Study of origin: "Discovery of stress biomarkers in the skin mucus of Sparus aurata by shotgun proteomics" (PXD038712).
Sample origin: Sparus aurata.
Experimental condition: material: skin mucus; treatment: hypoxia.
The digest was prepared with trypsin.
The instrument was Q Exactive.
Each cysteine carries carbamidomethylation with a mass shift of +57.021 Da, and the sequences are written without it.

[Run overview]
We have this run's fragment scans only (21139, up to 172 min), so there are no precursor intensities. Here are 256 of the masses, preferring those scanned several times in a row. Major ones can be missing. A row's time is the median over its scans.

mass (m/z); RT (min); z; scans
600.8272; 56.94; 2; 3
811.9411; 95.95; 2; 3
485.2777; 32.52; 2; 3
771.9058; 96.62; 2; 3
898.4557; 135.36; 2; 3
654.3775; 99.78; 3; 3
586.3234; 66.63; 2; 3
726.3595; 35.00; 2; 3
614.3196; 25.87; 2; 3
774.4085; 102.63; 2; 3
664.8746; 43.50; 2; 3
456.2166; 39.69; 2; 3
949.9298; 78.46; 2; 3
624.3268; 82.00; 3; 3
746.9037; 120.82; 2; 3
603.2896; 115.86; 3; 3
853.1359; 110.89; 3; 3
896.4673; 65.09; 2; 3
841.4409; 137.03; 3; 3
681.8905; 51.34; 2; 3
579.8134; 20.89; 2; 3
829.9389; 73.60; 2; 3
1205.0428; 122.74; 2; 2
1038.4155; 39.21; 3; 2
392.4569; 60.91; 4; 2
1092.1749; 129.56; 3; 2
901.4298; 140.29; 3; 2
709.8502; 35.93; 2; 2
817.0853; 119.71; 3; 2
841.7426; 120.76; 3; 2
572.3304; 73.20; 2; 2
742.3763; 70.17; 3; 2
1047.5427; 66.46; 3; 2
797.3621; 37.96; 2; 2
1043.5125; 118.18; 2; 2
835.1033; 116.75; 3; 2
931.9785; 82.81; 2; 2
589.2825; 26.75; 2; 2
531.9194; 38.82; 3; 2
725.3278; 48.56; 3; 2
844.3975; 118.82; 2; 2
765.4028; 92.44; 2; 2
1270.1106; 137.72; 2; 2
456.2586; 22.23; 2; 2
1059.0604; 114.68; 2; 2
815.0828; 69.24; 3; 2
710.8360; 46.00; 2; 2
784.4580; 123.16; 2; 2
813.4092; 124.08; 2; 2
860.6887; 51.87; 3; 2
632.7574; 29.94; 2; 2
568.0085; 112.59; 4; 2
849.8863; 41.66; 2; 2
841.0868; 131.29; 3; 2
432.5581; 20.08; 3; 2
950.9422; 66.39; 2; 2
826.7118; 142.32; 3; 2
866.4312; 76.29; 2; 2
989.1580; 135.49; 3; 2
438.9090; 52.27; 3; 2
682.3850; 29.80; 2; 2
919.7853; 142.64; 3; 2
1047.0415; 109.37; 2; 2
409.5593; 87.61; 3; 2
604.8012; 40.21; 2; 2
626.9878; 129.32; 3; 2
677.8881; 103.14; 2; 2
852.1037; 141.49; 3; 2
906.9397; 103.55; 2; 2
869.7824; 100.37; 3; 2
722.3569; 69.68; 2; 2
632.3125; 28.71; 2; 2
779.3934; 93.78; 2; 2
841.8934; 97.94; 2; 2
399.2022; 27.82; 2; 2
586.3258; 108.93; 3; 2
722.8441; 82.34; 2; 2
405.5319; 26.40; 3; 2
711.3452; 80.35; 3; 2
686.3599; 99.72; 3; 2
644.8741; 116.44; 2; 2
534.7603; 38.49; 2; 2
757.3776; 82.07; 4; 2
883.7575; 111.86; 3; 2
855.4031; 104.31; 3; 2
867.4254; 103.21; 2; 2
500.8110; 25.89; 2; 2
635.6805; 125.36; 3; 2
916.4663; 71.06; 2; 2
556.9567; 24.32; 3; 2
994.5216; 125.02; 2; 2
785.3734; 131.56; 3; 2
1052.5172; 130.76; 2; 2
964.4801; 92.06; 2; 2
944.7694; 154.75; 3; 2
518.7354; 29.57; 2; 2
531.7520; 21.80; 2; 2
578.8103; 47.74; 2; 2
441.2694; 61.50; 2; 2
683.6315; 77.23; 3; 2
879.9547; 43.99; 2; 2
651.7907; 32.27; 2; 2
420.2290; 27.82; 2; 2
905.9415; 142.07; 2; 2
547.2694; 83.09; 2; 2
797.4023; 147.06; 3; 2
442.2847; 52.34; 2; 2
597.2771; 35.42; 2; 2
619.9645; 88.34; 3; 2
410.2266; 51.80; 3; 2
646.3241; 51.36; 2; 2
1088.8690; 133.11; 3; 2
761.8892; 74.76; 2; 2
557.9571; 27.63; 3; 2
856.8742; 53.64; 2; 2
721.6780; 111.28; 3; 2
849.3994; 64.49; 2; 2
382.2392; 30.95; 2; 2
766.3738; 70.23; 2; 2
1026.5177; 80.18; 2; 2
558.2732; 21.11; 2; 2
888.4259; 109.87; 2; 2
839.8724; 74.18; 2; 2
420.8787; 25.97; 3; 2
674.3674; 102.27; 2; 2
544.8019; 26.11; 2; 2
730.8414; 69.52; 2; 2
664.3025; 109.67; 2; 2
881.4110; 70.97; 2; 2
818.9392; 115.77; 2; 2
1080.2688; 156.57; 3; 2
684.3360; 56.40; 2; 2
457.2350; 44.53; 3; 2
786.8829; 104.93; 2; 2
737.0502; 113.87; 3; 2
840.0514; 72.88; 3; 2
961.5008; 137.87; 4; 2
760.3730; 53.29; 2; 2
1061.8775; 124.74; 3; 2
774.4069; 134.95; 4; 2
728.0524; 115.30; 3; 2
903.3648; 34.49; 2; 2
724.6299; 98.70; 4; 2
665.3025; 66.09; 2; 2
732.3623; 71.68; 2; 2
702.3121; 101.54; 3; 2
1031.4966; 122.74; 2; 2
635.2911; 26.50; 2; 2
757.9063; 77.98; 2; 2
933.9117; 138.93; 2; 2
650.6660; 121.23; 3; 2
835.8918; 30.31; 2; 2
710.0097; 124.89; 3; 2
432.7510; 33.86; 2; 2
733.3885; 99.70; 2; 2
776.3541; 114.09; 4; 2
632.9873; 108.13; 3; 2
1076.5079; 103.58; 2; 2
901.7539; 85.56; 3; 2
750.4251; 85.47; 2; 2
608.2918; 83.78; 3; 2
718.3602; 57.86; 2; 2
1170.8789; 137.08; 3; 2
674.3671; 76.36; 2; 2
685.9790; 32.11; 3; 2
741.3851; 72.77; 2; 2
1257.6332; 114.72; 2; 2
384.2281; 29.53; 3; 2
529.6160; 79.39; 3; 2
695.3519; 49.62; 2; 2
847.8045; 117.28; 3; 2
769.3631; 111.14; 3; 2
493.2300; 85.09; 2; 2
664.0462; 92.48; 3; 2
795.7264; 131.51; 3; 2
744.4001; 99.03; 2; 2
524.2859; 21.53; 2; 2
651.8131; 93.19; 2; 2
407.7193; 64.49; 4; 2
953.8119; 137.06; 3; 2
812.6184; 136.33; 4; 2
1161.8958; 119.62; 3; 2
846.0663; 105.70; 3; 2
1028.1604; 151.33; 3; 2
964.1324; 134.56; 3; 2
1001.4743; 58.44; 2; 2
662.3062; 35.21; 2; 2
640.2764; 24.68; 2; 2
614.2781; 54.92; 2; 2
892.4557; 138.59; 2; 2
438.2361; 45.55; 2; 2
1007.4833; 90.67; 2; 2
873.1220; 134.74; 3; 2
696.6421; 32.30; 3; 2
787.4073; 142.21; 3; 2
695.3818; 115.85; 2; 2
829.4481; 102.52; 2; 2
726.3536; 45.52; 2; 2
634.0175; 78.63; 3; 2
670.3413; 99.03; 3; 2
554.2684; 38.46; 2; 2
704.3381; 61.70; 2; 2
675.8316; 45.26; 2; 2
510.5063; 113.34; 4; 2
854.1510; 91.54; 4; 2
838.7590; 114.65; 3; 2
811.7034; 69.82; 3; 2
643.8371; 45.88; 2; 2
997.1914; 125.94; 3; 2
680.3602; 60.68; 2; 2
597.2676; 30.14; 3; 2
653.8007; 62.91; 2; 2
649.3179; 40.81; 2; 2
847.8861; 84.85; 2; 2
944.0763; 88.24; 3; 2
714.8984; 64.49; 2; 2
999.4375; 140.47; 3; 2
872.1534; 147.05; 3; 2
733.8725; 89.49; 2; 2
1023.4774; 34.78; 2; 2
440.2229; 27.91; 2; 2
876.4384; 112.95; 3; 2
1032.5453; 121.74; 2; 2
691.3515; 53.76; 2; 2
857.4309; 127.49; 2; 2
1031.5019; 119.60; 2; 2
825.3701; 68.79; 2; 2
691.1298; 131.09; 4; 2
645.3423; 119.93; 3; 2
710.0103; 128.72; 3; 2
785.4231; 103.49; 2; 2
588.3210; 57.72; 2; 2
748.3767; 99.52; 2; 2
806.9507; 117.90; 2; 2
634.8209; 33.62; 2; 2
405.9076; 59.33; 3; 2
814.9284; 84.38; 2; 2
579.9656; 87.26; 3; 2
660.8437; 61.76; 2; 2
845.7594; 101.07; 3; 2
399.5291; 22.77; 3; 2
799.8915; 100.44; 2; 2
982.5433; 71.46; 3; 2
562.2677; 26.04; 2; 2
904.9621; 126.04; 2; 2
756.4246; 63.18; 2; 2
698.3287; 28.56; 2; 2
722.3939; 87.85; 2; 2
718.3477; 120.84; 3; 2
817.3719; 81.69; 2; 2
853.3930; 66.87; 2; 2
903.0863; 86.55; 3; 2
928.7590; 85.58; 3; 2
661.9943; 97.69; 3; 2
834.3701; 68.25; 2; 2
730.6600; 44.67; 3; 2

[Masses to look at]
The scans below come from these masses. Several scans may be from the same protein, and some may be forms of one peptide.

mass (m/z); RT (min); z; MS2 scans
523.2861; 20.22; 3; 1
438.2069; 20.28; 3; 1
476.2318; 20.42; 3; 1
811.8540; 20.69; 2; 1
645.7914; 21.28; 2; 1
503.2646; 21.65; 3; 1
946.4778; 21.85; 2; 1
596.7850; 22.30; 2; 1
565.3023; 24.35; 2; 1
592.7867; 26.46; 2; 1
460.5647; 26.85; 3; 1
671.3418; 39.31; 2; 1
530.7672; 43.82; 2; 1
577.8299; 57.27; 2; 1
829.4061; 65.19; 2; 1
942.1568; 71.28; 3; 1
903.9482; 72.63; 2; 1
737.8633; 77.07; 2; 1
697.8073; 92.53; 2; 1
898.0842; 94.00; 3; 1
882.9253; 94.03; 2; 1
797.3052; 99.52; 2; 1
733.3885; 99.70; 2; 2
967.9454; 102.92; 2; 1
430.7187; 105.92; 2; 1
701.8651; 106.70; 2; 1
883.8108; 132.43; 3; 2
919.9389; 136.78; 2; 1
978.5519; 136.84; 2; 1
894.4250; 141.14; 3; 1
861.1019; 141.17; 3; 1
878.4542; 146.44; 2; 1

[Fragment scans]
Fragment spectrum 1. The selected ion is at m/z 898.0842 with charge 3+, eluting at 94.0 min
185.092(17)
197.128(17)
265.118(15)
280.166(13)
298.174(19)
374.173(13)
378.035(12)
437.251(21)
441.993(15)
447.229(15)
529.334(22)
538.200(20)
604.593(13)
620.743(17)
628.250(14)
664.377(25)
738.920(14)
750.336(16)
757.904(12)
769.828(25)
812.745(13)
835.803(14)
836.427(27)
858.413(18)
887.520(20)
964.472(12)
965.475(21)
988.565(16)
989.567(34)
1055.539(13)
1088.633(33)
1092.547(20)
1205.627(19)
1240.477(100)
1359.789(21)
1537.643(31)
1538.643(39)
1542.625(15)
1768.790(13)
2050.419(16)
Marked peaks:
| m/z | ion |
|---|---|
| 437.25 | y3 +YVR |
| 664.38 | y5 +QV |
| 836.43 | y7 +GD |
| 1092.55 | y9 +QQ |
| 1205.63 | y10 +L |
Top hit: SGCDGADNGGNAAVLQLQQGDQVYVR
Estimated confidence: possible
From: a variant or close relative of Complement C1q-like protein 4 (LOC115589661, A0A671VX03), if the peptide is right

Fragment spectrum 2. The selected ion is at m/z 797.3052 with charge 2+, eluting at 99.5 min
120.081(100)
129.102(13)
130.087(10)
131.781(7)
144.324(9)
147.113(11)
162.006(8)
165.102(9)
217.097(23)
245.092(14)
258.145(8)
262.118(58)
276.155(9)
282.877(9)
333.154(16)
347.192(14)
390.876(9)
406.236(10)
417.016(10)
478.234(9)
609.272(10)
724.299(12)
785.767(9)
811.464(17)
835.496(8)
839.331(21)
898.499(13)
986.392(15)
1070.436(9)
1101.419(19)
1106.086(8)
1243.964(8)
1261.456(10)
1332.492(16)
Marked peaks:
| m/z | ion |
|---|---|
| 147.11 | y1 +K |
| 276.16 | y2 +E |
| 347.19 | y3 +A |
| 478.23 | y4 +M |
| 609.27 | y5 +M |
| 724.30 | y6 +D |
| 839.33 | y7 +D |
| 986.39 | y8 +F |
| 1101.42 | y9 +D |
| 1261.46 | y10 +C |
| 1332.49 | y11 +A |
| 262.12 | b2 +FN |
| 333.15 | b3 +A |
| 129.10 | y1-H2O |
| 130.09 | y1-NH3 |
| 258.15 | y2-H2O |
| 245.09 | b2-NH3 |
| 120.08 | F immonium |
Top hit: FNACDFDDMMAEK
Estimated confidence: confident
From: Ribosomal protein L10 (RPL10L, A0A671XXB7)

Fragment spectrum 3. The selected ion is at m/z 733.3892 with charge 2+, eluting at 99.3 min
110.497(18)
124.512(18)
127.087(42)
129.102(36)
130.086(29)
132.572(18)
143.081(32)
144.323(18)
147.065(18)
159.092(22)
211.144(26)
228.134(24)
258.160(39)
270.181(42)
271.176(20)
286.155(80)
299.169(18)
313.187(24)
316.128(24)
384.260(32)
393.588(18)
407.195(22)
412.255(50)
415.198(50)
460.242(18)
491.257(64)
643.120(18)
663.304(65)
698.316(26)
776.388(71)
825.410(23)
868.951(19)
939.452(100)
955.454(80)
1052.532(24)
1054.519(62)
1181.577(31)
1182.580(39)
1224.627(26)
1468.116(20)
Marked peaks:
| m/z | ion |
|---|---|
| 407.20 | y3 +MEK |
| 698.32 | y5 +YQ |
| 955.45 | y8 +GSL |
| 1054.52 | y9 +V |
| 1224.63 | y11 +GL |
| 143.08 | b2 +AA |
| 299.17 | b4 +VG |
| 412.26 | b5 +L |
| 129.10 | y1-H2O |
| 130.09 | y1-NH3 |
| 271.18 | a4 |
| 384.26 | a5 |
| 228.13 | int. AVG |
| 270.18 | int. VGL |
Top hit: AAVGLVGSLYQMEK
Estimated confidence: confident
From: a variant or close relative of Cytosolic phospholipase A2 gamma-like (LOC115595921, A0A671V3Z8)
Likely also present: VWELYIGDTQSR/2 at m/z 733.86, with b2 286.16, b3 415.20, y4 491.26, y6 663.30, y7 776.39, y8 939.45, y9 1052.53, y10 1181.58

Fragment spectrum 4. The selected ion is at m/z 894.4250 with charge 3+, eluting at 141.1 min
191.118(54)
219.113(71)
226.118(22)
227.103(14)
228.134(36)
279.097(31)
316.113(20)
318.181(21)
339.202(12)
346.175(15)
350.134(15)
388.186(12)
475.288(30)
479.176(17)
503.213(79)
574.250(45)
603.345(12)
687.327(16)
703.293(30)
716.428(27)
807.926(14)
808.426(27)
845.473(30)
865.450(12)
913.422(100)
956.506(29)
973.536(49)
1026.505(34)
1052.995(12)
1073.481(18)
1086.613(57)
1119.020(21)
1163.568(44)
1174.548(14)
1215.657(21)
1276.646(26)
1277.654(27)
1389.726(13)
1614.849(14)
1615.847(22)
Marked peaks:
| m/z | ion |
|---|---|
| 687.33 | y5 |
| 913.42 | y7 +PE |
| 1026.51 | y8 +L |
| 1163.57 | y9 +H |
| 1276.65 | y10 +L |
| 1389.73 | y11 +I |
| 1614.85 | y13 +PQ |
| 807.93 | y13^2 |
| 1053.00 | y17^2 |
| 219.11 | b2 +AF |
| 318.18 | b3 +V |
| 191.12 | a2 |
| 339.20 | int. PQI |
| 808.43 | y13^2+i |
| 1277.65 | y10+i |
| 1615.85 | y13+i |
Top hit: AFVQMCESNPQILHLPEMSFFR
Estimated confidence: probable
From: ST13 Hsp70 interacting protein (st13, A0A671VZB6)

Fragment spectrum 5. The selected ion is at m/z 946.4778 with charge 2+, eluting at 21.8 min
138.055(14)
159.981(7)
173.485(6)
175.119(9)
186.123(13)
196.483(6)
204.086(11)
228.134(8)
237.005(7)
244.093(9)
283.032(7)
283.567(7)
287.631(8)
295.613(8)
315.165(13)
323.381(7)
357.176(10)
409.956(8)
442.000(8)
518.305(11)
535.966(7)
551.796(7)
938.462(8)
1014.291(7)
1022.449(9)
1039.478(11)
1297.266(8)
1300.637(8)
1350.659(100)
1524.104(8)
Marked peaks:
| m/z | ion |
|---|---|
| 175.12 | y1 +R |
| 518.31 | y4 +TNK |
| 1039.48 | y8 |
| 1350.66 | y11 +PTL |
| 228.13 | b2 +IN |
| 357.18 | b3 +E |
| 1022.45 | y8-NH3 |
| 186.12 | int. GK |
| 244.09 | int. NE |
| 315.17 | int. EGK |
Top hit: INEGKPTLYQDDTNKR
Estimated confidence: probable
From: Periplakin (PPL, A0A671V0I1)

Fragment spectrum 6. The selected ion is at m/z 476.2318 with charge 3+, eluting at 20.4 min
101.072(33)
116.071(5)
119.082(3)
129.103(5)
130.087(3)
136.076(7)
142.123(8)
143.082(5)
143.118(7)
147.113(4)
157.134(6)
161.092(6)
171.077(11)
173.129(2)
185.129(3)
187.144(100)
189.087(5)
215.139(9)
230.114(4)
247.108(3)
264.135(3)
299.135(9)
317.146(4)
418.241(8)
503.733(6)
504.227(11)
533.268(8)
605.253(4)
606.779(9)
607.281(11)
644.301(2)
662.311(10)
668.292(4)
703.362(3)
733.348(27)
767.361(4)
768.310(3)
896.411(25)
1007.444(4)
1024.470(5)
Marked peaks:
| m/z | ion |
|---|---|
| 147.11 | y1 +K |
| 418.24 | y3 +RD |
| 533.27 | y4 +D |
| 662.31 | y5 +E |
| 733.35 | y6 +A |
| 896.41 | y7 +Y |
| 1024.47 | y8 +Q |
| 606.78 | y10^2 +ST |
| 215.14 | b2 +TI |
| 129.10 | y1-H2O |
| 130.09 | y1-NH3 |
| 644.30 | y5-H2O |
| 1007.44 | y8-NH3 |
| 503.73 | y8-H2O^2 |
| 504.23 | y8-NH3^2 |
| 187.14 | a2 |
| 161.09 | int. ST-CO |
| 171.08 | int. ST-H2O |
| 189.09 | int. ST |
| 230.11 | int. TQ |
| 299.14 | int. STQ-H2O |
| 317.15 | int. STQ |
| 101.07 | Q immonium |
| 136.08 | Y immonium |
| 607.28 | y10^2+i |
Top hit: TISTQYAEDRDK
Estimated confidence: confident
From: Myosin-9 (MYH9, A0A671YFK1)

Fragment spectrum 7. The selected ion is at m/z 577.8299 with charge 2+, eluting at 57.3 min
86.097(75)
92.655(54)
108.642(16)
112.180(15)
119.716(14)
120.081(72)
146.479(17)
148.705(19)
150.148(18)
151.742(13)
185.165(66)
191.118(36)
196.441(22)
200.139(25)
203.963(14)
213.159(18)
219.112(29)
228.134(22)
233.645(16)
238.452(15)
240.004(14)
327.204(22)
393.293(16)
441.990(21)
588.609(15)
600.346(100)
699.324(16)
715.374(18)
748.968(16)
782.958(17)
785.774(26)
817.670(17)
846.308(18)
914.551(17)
Marked peaks:
| m/z | ion |
|---|---|
| 600.35 | y6 |
| 715.37 | y7 +D |
| 213.16 | b2 +VI |
| 327.20 | b3 +N |
| 185.17 | a2 |
| 86.10 | L/I immonium |
Top hit: VINIDPATGVR
Estimated confidence: probable
From: Regucalcin (RGN, A0A671YSJ5)

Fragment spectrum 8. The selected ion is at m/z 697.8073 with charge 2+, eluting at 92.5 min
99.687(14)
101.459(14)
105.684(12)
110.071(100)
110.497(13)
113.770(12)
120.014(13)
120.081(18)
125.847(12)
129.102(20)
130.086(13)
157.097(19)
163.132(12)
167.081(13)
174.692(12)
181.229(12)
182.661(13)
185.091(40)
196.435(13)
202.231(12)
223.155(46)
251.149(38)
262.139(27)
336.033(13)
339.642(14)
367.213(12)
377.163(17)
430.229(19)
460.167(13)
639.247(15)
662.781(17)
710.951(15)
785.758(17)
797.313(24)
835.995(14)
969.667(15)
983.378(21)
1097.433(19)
Marked peaks:
| m/z | ion |
|---|---|
| 262.14 | y2 +DK |
| 377.16 | y3 +D |
| 639.25 | y5 +MM |
| 797.31 | y7 +GT |
| 983.38 | y8 +W |
| 1097.43 | y9 +N |
| 185.09 | b2 +PS |
| 129.10 | y1-H2O |
| 130.09 | y1-NH3 |
| 167.08 | b2-H2O |
| 157.10 | a2 |
Top hit: PSINWGTMMDDK
Estimated confidence: confident
From: Periplakin (PPL, A0A671V0I1)

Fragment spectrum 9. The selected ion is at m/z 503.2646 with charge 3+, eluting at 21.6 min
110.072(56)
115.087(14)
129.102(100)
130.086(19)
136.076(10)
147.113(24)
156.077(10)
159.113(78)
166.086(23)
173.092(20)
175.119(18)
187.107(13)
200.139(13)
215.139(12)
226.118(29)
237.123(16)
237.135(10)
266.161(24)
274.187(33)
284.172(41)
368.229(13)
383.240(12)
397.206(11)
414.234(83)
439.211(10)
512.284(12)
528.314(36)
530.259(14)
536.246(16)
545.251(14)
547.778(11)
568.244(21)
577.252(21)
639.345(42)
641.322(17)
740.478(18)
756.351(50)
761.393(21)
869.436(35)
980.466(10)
Marked peaks:
| m/z | ion |
|---|---|
| 147.11 | y1 +K |
| 284.17 | y2 +H |
| 383.24 | y3 +V |
| 512.28 | y4 +E |
| 641.32 | y5 +E |
| 756.35 | y6 +D |
| 869.44 | y7 +L |
| 547.78 | y9^2 +PQ |
| 414.23 | b4 |
| 639.35 | b6 +PQ |
| 129.10 | y1-H2O |
| 130.09 | y1-NH3 |
| 266.16 | y2-H2O |
| 980.47 | y8-NH3 |
| 397.21 | b4-NH3 |
| 226.12 | int. PQ |
| 237.14 | int. VH |
| 110.07 | H immonium |
Top hit: KVADPQLDEEVHK
Estimated confidence: confident
From: Periplakin (PPL, A0A671V0I1)

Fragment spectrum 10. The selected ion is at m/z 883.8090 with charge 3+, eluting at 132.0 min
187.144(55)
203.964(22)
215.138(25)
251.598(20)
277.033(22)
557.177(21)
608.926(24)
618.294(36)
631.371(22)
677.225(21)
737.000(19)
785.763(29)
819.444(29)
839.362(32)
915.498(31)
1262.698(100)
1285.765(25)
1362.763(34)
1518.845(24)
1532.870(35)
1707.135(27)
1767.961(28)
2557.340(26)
Marked peaks:
| m/z | ion |
|---|---|
| 618.29 | y7 |
| 915.50 | y10 +ALL |
| 1262.70 | y13 +PHI |
| 215.14 | b2 +TL |
| 187.14 | a2 |
Top hit: TLSSLGINCTAGLVPHIALLGSGGGQR
Estimated confidence: possible
From: Cytosolic phospholipase A2 gamma-like (LOC115595921, A0A671V3Z8), if the peptide is right

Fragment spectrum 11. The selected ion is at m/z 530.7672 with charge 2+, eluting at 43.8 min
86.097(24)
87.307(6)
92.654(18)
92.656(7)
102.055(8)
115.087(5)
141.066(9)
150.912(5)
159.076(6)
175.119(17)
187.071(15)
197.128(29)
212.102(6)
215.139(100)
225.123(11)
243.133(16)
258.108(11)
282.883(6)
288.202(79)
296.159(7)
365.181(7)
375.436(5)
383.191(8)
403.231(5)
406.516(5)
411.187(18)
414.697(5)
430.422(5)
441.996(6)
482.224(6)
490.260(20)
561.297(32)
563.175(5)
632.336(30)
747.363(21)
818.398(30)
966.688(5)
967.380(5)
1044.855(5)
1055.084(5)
Marked peaks:
| m/z | ion |
|---|---|
| 175.12 | y1 +R |
| 288.20 | y2 +L |
| 403.23 | y3 +D |
| 490.26 | y4 +S |
| 561.30 | y5 +A |
| 632.34 | y6 +A |
| 747.36 | y7 +D |
| 818.40 | y8 +A |
| 243.13 | b2 +EL |
| 365.18 | y7-H2O^2 |
| 225.12 | b2-H2O |
| 296.16 | b3-H2O |
| 411.19 | b4-H2O |
| 482.22 | b5-H2O |
| 102.06 | a1 |
| 215.14 | a2 |
| 141.07 | int. AS-H2O |
| 159.08 | int. AS |
| 187.07 | int. AD |
| 258.11 | int. ADA |
| 86.10 | L/I immonium |
Top hit: ELADAASDLR
Estimated confidence: confident
From: Periplakin (PPL, A0A671V0I1)

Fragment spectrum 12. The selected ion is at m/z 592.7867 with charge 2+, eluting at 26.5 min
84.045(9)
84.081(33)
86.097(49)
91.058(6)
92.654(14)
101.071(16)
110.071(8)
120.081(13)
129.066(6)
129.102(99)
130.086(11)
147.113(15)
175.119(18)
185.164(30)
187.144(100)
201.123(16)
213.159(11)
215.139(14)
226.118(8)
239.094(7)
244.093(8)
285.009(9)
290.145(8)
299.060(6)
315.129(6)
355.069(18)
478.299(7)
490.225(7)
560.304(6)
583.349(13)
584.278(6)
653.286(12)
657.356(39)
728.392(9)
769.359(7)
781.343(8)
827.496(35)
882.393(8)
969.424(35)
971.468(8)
Marked peaks:
| m/z | ion |
|---|---|
| 175.12 | y1 +R |
| 290.15 | y2 +D |
| 490.23 | y4 +AE |
| 653.29 | y5 +Y |
| 781.34 | y6 +Q |
| 882.39 | y7 +T |
| 969.42 | y8 +S |
| 215.14 | b2 +TI |
| 187.14 | a2 |
| 84.05 | E-H2O immonium |
| 86.10 | L/I immonium |
| 101.07 | Q immonium |
Top hit: TISTQYAEDR as its M+1 isotope
Estimated confidence: confident
From: Myosin-9 (MYH9, A0A671YFK1)

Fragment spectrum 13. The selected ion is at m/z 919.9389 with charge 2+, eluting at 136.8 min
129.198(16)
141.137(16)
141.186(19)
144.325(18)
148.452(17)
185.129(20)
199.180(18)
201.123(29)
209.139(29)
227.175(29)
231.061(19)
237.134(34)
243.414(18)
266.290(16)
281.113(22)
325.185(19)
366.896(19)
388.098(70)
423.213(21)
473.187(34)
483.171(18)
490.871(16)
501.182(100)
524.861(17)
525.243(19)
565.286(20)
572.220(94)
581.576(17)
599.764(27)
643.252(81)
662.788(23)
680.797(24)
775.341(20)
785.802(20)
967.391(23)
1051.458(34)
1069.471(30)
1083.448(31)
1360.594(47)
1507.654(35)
Marked peaks:
| m/z | ion |
|---|---|
| 237.13 | b2 +HV |
| 423.21 | b3 +W |
| 565.29 | b5 +AA |
| 1069.47 | b10 |
| 1360.59 | b13 +FSG |
| 680.80 | b13^2 |
| 1507.65 | b14 +F |
| 201.12 | y2-H2O |
| 1051.46 | b10-H2O |
| 599.76 | b11-H2O^2 |
| 209.14 | a2 |
Top hit: HVWAADNSTSFSGFLLS
Estimated confidence: probable
From: Complement C1q-like protein 4 (LOC115589661, A0A671VX03)

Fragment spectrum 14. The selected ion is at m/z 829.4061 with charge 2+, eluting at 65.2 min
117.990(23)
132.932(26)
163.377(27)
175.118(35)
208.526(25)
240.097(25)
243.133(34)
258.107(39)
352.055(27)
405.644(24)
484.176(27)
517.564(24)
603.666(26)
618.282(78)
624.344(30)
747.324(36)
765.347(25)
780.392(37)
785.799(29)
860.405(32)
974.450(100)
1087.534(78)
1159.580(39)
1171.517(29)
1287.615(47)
Marked peaks:
| m/z | ion |
|---|---|
| 175.12 | y1 +R |
| 618.28 | y6 |
| 747.32 | y7 +E |
| 860.41 | y8 +L |
| 974.45 | y9 +N |
| 1087.53 | y10 +L |
| 1287.62 | y12 +EA |
| 243.13 | b2 +LE |
| 780.39 | b7-H2O |
| 240.10 | int. EQ-H2O |
| 258.11 | int. EQ |
Top hit: LEQEALNLEGAEEGR
Estimated confidence: confident
From: Myosin-9 (MYH9, A0A671YFK1)

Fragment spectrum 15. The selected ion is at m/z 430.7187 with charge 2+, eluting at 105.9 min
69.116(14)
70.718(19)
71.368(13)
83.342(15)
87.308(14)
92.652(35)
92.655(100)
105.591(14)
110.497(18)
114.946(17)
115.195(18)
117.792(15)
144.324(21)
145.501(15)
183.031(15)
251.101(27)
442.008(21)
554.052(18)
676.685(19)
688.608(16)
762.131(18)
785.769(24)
Marked peaks: none made
Top hit: unidentified

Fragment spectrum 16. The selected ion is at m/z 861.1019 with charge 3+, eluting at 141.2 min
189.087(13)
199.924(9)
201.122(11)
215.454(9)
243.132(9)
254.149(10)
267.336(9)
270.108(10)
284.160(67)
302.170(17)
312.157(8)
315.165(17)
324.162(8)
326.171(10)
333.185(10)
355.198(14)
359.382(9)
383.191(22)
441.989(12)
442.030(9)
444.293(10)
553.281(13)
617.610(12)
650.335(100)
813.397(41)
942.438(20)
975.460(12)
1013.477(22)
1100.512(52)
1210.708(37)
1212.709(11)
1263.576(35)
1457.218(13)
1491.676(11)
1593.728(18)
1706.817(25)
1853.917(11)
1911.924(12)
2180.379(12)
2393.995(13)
Marked peaks:
| m/z | ion |
|---|---|
| 553.28 | y5 |
| 650.34 | y6 +P |
| 813.40 | y7 +Y |
| 942.44 | y8 +E |
| 1013.48 | y9 +A |
| 1100.51 | y10 +S |
| 1263.58 | y11 +Y |
| 1491.68 | y13 +DL |
| 189.09 | b2 +ST |
| 302.17 | b3 +L |
| 284.16 | b3-H2O |
| 201.12 | int. SL |
| 315.17 | int. INS |
Top hit: STLINSLFLTDLYSAEYPGPSHR
Estimated confidence: probable
From: Septin (SEPTIN7, A0A671WQN1)

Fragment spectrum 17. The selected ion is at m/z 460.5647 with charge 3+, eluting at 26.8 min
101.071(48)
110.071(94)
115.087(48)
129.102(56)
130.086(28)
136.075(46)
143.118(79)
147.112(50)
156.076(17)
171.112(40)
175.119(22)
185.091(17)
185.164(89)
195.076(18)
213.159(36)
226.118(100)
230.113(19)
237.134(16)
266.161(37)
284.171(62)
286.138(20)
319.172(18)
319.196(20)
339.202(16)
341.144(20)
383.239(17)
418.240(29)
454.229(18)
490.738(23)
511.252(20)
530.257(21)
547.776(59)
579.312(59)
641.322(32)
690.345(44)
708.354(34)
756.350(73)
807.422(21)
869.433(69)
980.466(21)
Against scan 9, the neutral mass is about 128.10 Da lighter. Shared peaks include scan 9's y1, y2, y3, y5, y6, y7 and y9^2. Shifted by that mass: scan 9's b4 to 286.14 (b3 here), b6 to 511.25 (b5 here).
Marked peaks:
| m/z | ion |
|---|---|
| 147.11 | y1 +K |
| 284.17 | y2 +H |
| 383.24 | y3 +V |
| 641.32 | y5 +EE |
| 756.35 | y6 +D |
| 869.43 | y7 +L |
| 547.78 | y9^2 +PQ |
| 171.11 | b2 +VA |
| 286.14 | b3 +D |
| 511.25 | b5 +PQ |
| 129.10 | y1-H2O |
| 130.09 | y1-NH3 |
| 266.16 | y2-H2O |
| 980.47 | y8-NH3 |
| 490.74 | y8-NH3^2 |
| 143.12 | a2 |
| 690.35 | precursor^2 |
| 226.12 | int. PQ |
| 237.13 | int. VH |
| 339.20 | int. PQL |
| 341.14 | int. DPQ |
| 454.23 | int. DPQL |
| 101.07 | Q immonium |
| 110.07 | H immonium |
Top hit: VADPQLDEEVHK
Estimated confidence: confident
From: Periplakin (PPL, A0A671V0I1)

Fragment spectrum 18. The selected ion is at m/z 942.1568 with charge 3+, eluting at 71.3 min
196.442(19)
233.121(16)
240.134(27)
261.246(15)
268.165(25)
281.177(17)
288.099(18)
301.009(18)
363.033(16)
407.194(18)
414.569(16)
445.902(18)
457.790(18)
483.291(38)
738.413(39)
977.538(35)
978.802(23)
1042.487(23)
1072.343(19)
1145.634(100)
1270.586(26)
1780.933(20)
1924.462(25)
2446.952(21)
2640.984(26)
Marked peaks:
| m/z | ion |
|---|---|
| 483.29 | y5 |
| 738.41 | y8 +PSA |
| 977.54 | y11 +PAA |
| 1145.63 | y13 +PA |
| 1270.59 | b12 |
| 240.13 | int. AAP |
| 268.17 | int. PVA |
Top hit: EPSSGQNIEVTQPVAAAPAPAAPSAPAAPK
Estimated confidence: possible
From: Coiled-coil and C2 domain-containing protein 1B (CC2D1B, A0A671VJC8), if the peptide is right

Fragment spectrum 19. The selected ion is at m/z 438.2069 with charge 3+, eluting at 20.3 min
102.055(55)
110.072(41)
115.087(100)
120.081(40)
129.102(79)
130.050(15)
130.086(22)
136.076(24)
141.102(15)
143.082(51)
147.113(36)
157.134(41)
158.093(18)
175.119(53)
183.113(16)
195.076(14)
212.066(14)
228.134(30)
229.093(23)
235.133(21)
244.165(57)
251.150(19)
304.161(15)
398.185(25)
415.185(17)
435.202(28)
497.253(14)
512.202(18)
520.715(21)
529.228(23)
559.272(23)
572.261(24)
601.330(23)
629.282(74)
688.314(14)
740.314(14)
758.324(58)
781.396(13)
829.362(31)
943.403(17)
Marked peaks:
| m/z | ion |
|---|---|
| 175.12 | y1 +R |
| 304.16 | y2 +E |
| 435.20 | y3 +M |
| 572.26 | y4 +H |
| 629.28 | y5 +G |
| 758.32 | y6 +E |
| 829.36 | y7 +A |
| 415.19 | y7^2 |
| 943.40 | y8 +N |
| 529.23 | y9^2 +N |
| 143.08 | b2 +AA |
| 158.09 | y1-NH3 |
| 740.31 | y6-H2O |
| 520.72 | y9-NH3^2 |
| 115.09 | a2 |
| 228.13 | int. LN |
| 229.09 | int. NN |
| 102.06 | E immonium |
| 110.07 | H immonium |
Top hit: AALNNAEGHMER
Estimated confidence: confident
From: FinTRIM family, member 83 (ftr83, A0A671U860)
Likely also present: LHM(+15.99)VEEGEEPK/3 at m/z 438.54, with y1 147.11, y2 244.17, b2 251.15, b3 398.19, b4 497.25, y5 559.27, y6 688.31

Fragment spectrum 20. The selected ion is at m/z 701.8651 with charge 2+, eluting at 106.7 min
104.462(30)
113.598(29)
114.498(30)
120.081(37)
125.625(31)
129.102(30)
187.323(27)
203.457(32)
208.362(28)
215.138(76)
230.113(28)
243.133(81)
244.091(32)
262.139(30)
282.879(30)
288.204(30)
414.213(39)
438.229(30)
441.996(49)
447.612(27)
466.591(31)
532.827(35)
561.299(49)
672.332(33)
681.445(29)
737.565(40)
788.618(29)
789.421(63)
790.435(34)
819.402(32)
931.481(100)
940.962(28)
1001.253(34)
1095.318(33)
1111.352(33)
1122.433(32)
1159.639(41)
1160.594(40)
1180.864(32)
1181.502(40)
Marked peaks:
| m/z | ion |
|---|---|
| 262.14 | y2 +DK |
| 561.30 | y4 +WL |
| 931.48 | y7 +LEQ |
| 1160.59 | y9 +TQ |
| 243.13 | b2 +LE |
| 129.10 | y1-H2O |
| 672.33 | y5-NH3 |
| 215.14 | a2 |
Top hit: LETQLEQWLDK
Estimated confidence: probable
From: Methionine--tRNA ligase, cytoplasmic (MARS1, A0A671Y775)

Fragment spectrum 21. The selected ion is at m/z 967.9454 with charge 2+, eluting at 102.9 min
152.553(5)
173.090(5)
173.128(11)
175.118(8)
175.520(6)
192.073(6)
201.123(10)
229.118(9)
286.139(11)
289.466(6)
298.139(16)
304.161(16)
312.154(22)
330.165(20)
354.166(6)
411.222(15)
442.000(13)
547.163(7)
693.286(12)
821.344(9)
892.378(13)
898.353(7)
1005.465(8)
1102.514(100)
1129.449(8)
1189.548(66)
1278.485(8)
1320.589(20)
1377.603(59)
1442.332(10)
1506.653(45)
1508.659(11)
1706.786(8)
Marked peaks:
| m/z | ion |
|---|---|
| 175.12 | y1 +R |
| 304.16 | y2 +E |
| 693.29 | y5 +MEE |
| 821.34 | y6 +Q |
| 892.38 | y7 +A |
| 1005.47 | y8 +L |
| 1102.51 | y9 +P |
| 1189.55 | y10 +S |
| 1320.59 | y11 +M |
| 1377.60 | y12 +G |
| 1506.65 | y13 +E |
| 229.12 | b2 +LD |
| 330.17 | b3 +T |
| 312.15 | b3-H2O |
| 411.22 | b4-H2O |
| 201.12 | a2 |
| 286.14 | int. VEG |
Top hit: LDTVEGMSPLAQMEEER
Estimated confidence: confident
From: Septin (SEPTIN7, A0A671WQN1)

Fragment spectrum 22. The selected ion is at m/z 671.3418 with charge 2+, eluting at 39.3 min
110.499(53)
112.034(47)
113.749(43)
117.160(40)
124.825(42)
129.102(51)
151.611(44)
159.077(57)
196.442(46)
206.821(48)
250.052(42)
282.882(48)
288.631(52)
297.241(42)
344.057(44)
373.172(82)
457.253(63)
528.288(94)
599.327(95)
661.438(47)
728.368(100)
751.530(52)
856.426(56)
Marked peaks:
| m/z | ion |
|---|---|
| 457.25 | y4 |
| 528.29 | y5 +A |
| 599.33 | y6 +A |
| 728.37 | y7 +E |
| 856.43 | y8 +Q |
| 159.08 | b2 +TG |
| 373.17 | b4 +VD |
Top hit: TGVDLQEAAPQGR
Estimated confidence: confident
From: small monomeric GTPase (RAB5C, A0A671Y7S6)

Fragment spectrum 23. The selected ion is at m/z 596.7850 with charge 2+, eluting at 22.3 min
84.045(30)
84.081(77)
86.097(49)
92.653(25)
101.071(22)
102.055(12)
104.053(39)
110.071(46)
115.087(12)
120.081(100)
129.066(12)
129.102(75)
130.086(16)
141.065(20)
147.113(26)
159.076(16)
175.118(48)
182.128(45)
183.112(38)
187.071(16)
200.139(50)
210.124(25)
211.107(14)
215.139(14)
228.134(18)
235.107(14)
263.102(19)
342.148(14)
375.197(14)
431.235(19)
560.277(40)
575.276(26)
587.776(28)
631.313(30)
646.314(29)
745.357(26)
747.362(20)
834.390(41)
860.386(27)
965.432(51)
Marked peaks:
| m/z | ion |
|---|---|
| 175.12 | y1 +R |
| 375.20 | y3 +AE |
| 575.28 | y5 +AE |
| 646.31 | y6 +A |
| 747.36 | y7 +T |
| 834.39 | y8 +S |
| 965.43 | y9 +M |
| 228.13 | b2 +QV |
| 210.12 | b2-H2O |
| 211.11 | b2-NH3 |
| 342.15 | b3-NH3 |
| 101.07 | a1 |
| 200.14 | a2 |
| 587.78 | precursor-H2O^2 |
| 84.05 | E-H2O immonium |
| 102.06 | E immonium |
| 104.05 | M immonium |
Top hit: QVMSTAAEAER
Estimated confidence: confident
From: E2 ubiquitin-conjugating enzyme (ube2r2, A0A671U219)
Likely also present: ADFDNAEQQR/2 at m/z 597.26, with b2 187.07, y3 431.24, y4 560.28, y5 631.31, y6 745.36, y7 860.39

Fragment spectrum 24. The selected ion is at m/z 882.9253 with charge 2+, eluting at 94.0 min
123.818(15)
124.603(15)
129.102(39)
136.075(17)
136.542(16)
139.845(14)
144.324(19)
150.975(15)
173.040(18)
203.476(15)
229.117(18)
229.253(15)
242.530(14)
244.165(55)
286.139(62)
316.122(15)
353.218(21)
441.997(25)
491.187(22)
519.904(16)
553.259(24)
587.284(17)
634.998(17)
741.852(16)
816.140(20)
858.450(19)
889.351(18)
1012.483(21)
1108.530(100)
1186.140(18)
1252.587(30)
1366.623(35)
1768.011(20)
Marked peaks:
| m/z | ion |
|---|---|
| 244.17 | y2 +PK |
| 1108.53 | y10 |
| 1252.59 | y12 +GS |
| 1366.62 | y13 +N |
| 229.12 | b2 +LD |
| 286.14 | b3 +G |
| 129.10 | y1-H2O |
| 553.26 | b6-NH3 |
| 136.08 | Y immonium |
Top hit: LDGLNGSPSGYMESLPK
Estimated confidence: probable
From: Nucleosome assembly protein 1-like 1 (NAP1L1, A0A671YLZ0)

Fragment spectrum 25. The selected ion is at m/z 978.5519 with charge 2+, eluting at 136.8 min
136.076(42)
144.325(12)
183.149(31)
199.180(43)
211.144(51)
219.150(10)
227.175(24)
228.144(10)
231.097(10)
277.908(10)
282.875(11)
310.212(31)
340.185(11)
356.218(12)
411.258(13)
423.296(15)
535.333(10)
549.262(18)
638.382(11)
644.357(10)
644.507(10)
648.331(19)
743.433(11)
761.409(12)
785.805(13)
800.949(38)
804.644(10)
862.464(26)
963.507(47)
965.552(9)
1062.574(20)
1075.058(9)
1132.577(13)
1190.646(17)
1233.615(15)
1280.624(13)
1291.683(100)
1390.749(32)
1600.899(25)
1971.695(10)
Marked peaks:
| m/z | ion |
|---|---|
| 549.26 | y5 |
| 648.33 | y6 +V |
| 761.41 | y7 +L |
| 862.46 | y8 +T |
| 963.51 | y9 +T |
| 1062.57 | y10 +V |
| 1190.65 | y11 +Q |
| 1291.68 | y12 +T |
| 1390.75 | y13 +V |
| 1600.90 | y15 +PL |
| 800.95 | y15^2 |
| 227.18 | b2 +LL |
| 356.22 | b3 +E |
| 199.18 | a2 |
| 183.15 | int. PL-CO |
| 211.14 | int. PL |
| 310.21 | int. PLV |
| 340.19 | int. LEP |
| 411.26 | int. PLVT |
Top hit: LLEPLVTQVTTLVNSSNK
Estimated confidence: confident
From: Catenin alpha-1 (ctnna1, A0A671TZE5)

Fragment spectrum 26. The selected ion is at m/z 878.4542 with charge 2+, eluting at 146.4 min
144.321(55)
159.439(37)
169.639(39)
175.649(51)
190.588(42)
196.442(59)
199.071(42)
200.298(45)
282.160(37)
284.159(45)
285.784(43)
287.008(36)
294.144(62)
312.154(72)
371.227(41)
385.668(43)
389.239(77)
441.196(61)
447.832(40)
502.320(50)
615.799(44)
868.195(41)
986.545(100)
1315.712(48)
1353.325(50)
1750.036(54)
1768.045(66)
Marked peaks:
| m/z | ion |
|---|---|
| 389.24 | y3 +ELK |
| 502.32 | y4 +I |
| 986.55 | y8 |
| 1315.71 | y11 +SEL |
| 199.07 | b2 +(-17.03)-QS |
| 312.15 | b3 +L |
| 441.20 | b4 +E |
| 371.23 | y3-H2O |
| 294.14 | b3-H2O |
| 284.16 | a3 |
Top hit: (-17.03)-QSLESELNELQIELK
Estimated confidence: probable
From: Myosin-9 (MYH9, A0A671YFK1)

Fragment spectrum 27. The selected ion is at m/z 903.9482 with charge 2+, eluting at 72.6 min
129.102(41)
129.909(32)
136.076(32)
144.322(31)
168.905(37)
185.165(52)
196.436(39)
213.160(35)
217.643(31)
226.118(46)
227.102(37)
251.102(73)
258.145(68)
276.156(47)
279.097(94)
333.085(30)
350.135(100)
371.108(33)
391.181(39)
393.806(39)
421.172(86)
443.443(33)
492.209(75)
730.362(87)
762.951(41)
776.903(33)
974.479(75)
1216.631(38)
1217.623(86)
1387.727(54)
Marked peaks:
| m/z | ion |
|---|---|
| 276.16 | y2 +EK |
| 391.18 | y3 +D |
| 730.36 | y6 +PEI |
| 974.48 | y8 +PF |
| 1216.63 | y10 +NK |
| 279.10 | b2 +DY |
| 350.14 | b3 +A |
| 421.17 | b4 +A |
| 492.21 | b5 +A |
| 129.10 | y1-H2O |
| 258.15 | y2-H2O |
| 251.10 | a2 |
| 227.10 | int. PE |
| 136.08 | Y immonium |
Top hit: DYAAAVNKPFPEIDEK
Estimated confidence: confident
From: Cytosolic phospholipase A2 gamma-like (LOC115595921, A0A671V3Z8)

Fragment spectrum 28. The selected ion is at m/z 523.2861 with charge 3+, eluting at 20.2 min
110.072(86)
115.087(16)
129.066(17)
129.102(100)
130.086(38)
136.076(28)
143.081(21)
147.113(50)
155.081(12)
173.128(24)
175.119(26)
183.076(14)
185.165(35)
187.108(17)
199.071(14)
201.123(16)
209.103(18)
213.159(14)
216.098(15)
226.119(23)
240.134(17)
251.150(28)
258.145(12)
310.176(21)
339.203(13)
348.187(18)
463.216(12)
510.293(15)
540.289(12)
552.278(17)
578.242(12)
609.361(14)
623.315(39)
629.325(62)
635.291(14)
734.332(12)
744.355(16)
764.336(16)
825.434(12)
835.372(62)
Marked peaks:
| m/z | ion |
|---|---|
| 147.11 | y1 +K |
| 629.33 | y5 |
| 744.36 | y6 +D |
| 129.10 | y1-H2O |
| 130.09 | y1-NH3 |
| 258.15 | y2-H2O |
| 240.13 | b2-NH3 |
| 339.20 | b3-NH3 |
Top hit: QKVVLQQDPQQEK
Estimated confidence: probable
From: Periplakin (PPL, A0A671V0I1)
Likely also present: LHETAAM(+15.99)AAQHSM(+15.99)VDDGSGK/4 at m/z 522.73, with b2 251.15, y4 348.19, y5 463.22, b5 552.28, y6 578.24, b6 623.32

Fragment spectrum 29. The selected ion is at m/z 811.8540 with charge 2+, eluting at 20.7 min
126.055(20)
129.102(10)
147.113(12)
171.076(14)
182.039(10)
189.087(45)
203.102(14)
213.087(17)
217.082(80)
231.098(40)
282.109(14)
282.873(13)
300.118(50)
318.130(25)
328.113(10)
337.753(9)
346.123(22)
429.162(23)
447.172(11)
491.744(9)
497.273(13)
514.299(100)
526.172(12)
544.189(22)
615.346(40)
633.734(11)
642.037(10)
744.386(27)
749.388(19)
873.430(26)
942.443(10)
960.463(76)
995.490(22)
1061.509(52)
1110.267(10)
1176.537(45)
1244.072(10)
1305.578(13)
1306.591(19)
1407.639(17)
Marked peaks:
| m/z | ion |
|---|---|
| 147.11 | y1 +K |
| 514.30 | y5 |
| 615.35 | y6 +T |
| 744.39 | y7 +E |
| 873.43 | y8 +E |
| 960.46 | y9 +S |
| 1061.51 | y10 +T |
| 1176.54 | y11 +D |
| 1305.58 | y12 +E |
| 217.08 | b2 +SE |
| 318.13 | b3 +T |
| 447.17 | b4 +E |
| 129.10 | y1-H2O |
| 497.27 | y5-NH3 |
| 300.12 | b3-H2O |
| 429.16 | b4-H2O |
| 544.19 | b5-H2O |
| 189.09 | a2 |
| 203.10 | int. ET-CO |
| 213.09 | int. ET-H2O |
| 231.10 | int. ET |
| 328.11 | int. TED-H2O |
| 346.12 | int. TED |
| 1306.59 | y12+i |
Top hit: SETEDTSEETPNGVK
Estimated confidence: confident
From: Myelin expression factor 2 (MYEF2, A0A671XXY5)

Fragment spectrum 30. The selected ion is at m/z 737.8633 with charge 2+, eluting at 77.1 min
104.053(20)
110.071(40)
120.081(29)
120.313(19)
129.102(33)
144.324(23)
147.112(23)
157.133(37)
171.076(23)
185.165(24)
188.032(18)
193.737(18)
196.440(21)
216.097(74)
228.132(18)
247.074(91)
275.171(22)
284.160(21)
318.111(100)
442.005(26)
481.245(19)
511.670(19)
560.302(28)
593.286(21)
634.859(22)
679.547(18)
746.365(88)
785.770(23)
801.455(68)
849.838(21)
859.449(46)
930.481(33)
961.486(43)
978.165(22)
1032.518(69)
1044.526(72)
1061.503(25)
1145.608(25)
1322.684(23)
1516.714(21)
Marked peaks:
| m/z | ion |
|---|---|
| 147.11 | y1 +K |
| 275.17 | y2 +Q |
| 560.30 | y5 +GDL |
| 746.37 | y7 +GE |
| 859.45 | y8 +L |
| 930.48 | y9 +A |
| 1044.53 | y10 +N |
| 247.07 | b2 +MD |
| 318.11 | b3 +A |
| 129.10 | y1-H2O |
| 104.05 | M immonium |
Top hit: MDAINALGEGDLQK
Estimated confidence: confident
From: ST13 Hsp70 interacting protein (st13, A0A671VZB6)
Likely also present: SGALLACGIVNSGVR/2 at m/z 737.39, with b3 216.10, y8 801.46, y9 961.49, y10 1032.52, y11 1145.61

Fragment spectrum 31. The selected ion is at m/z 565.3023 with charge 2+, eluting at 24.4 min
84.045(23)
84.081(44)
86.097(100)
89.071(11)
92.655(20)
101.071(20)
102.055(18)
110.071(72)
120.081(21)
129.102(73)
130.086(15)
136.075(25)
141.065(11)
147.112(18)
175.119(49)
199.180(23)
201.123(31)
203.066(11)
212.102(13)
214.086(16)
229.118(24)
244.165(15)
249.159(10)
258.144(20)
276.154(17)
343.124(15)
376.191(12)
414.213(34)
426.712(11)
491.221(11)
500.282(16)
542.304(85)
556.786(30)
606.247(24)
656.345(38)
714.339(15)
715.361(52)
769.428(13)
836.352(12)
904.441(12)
Marked peaks:
| m/z | ion |
|---|---|
| 175.12 | y1 +R |
| 714.34 | b6 |
| 414.21 | b7^2 +I |
| 769.43 | y6-H2O |
| 556.79 | precursor-NH3^2 |
| 84.05 | E-H2O immonium |
| 86.10 | L/I immonium |
| 101.07 | Q immonium |
| 102.06 | E immonium |
Top hit: RDAELEIQR
Estimated confidence: probable
From: Periplakin (PPL, A0A671V0I1)

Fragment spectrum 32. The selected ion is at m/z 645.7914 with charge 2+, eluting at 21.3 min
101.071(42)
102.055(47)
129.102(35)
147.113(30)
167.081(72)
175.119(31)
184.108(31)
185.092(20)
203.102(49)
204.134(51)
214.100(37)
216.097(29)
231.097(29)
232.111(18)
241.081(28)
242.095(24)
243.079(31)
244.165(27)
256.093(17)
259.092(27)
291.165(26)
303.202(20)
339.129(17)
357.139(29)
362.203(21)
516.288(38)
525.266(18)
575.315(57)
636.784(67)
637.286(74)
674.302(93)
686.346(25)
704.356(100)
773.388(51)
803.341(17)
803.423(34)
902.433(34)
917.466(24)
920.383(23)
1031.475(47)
Marked peaks:
| m/z | ion |
|---|---|
| 175.12 | y1 +R |
| 516.29 | y4 +NNL |
| 773.39 | y6 +EQ |
| 902.43 | y7 +E |
| 1031.48 | y8 +E |
| 242.10 | b2-H2O |
| 243.08 | b2-NH3 |
| 101.07 | a1 |
| 232.11 | a2 |
| 636.78 | precursor-H2O^2 |
| 102.06 | E immonium |
| 637.29 | precursor-H2O^2+i |
Top hit: QMEEEQNNLR
Estimated confidence: confident
From: Myosin-9 (MYH9, A0A671YFK1)

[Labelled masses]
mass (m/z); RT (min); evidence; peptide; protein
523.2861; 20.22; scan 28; QKVVLQQDPQQEK; PPL
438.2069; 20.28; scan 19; AALNNAEGHMER; ftr83
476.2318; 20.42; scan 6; TISTQYAEDRDK; MYH9
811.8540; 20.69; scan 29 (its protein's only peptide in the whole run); SETEDTSEETPNGVK; MYEF2 (rests on one peptide)
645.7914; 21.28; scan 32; QMEEEQNNLR; MYH9
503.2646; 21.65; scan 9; KVADPQLDEEVHK; PPL
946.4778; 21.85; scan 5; INEGKPTLYQDDTNKR; PPL
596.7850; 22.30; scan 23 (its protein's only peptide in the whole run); QVMSTAAEAER; ube2r2 (rests on one peptide)
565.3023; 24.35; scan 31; RDAELEIQR; PPL
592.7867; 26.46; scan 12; TISTQYAEDR as its M+1 isotope; MYH9
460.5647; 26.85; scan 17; VADPQLDEEVHK; PPL
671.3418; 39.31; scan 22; TGVDLQEAAPQGR; RAB5C
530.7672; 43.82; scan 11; ELADAASDLR; PPL
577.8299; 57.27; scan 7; VINIDPATGVR; RGN
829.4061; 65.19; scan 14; LEQEALNLEGAEEGR; MYH9
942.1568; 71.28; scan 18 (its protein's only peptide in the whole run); EPSSGQNIEVTQPVAAAPAPAAPSAPAAPK (uncertain); CC2D1B, if the peptide is right (rests on one peptide)
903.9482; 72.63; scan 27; DYAAAVNKPFPEIDEK; Cytosolic phospholipase A2 gamma-like (A0A671V3Z8)
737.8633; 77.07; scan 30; MDAINALGEGDLQK; st13
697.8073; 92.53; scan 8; PSINWGTMMDDK; PPL
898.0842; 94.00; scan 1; SGCDGADNGGNAAVLQLQQGDQVYVR (uncertain); a variant or close relative of Complement C1q-like protein 4 (A0A671VX03), if the peptide is right
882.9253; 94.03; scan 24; LDGLNGSPSGYMESLPK; NAP1L1
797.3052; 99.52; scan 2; FNACDFDDMMAEK; RPL10L
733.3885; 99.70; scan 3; AAVGLVGSLYQMEK; a variant or close relative of Cytosolic phospholipase A2 gamma-like (A0A671V3Z8)
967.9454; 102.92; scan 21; LDTVEGMSPLAQMEEER; SEPTIN7
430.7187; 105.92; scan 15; unknown; -
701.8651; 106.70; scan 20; LETQLEQWLDK; MARS1
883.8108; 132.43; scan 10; TLSSLGINCTAGLVPHIALLGSGGGQR (uncertain); Cytosolic phospholipase A2 gamma-like (A0A671V3Z8), if the peptide is right
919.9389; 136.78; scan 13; HVWAADNSTSFSGFLLS; Complement C1q-like protein 4 (A0A671VX03)
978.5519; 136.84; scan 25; LLEPLVTQVTTLVNSSNK; ctnna1
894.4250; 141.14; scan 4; AFVQMCESNPQILHLPEMSFFR; st13
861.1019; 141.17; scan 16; STLINSLFLTDLYSAEYPGPSHR; SEPTIN7
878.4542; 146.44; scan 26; (-17.03)-QSLESELNELQIELK; MYH9

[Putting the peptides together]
- Scans 3 and 27: 2 peptides of Cytosolic phospholipase A2 gamma-like (LOC115595921, A0A671V3Z8) or of its close relatives. Scan 10 may belong here too.
- Scans 4 and 30: 2 peptides of ST13 Hsp70 interacting protein (st13, A0A671VZB6). These scans cover residues 11-32 and 124-137 of its 366 residues.
- Scans 5, 8, 9, 11, 17, 28 and 31: 7 peptides of Periplakin (PPL, A0A671V0I1). These scans cover residues 55-70, 130-141, 654-663, 941-953, 1415-1423 and 1446-1458 of its 1758 residues.
- Scans 6, 12, 14, 26 and 32: 5 peptides of Myosin-9 (MYH9, A0A671YFK1). These scans cover residues 1224-1238, 1337-1346, 1377-1391 and 1459-1470 of its 1960 residues.
- Scans 16 and 21: 2 peptides of Septin (SEPTIN7, A0A671WQN1). These scans cover residues 49-71 and 320-336 of its 431 residues.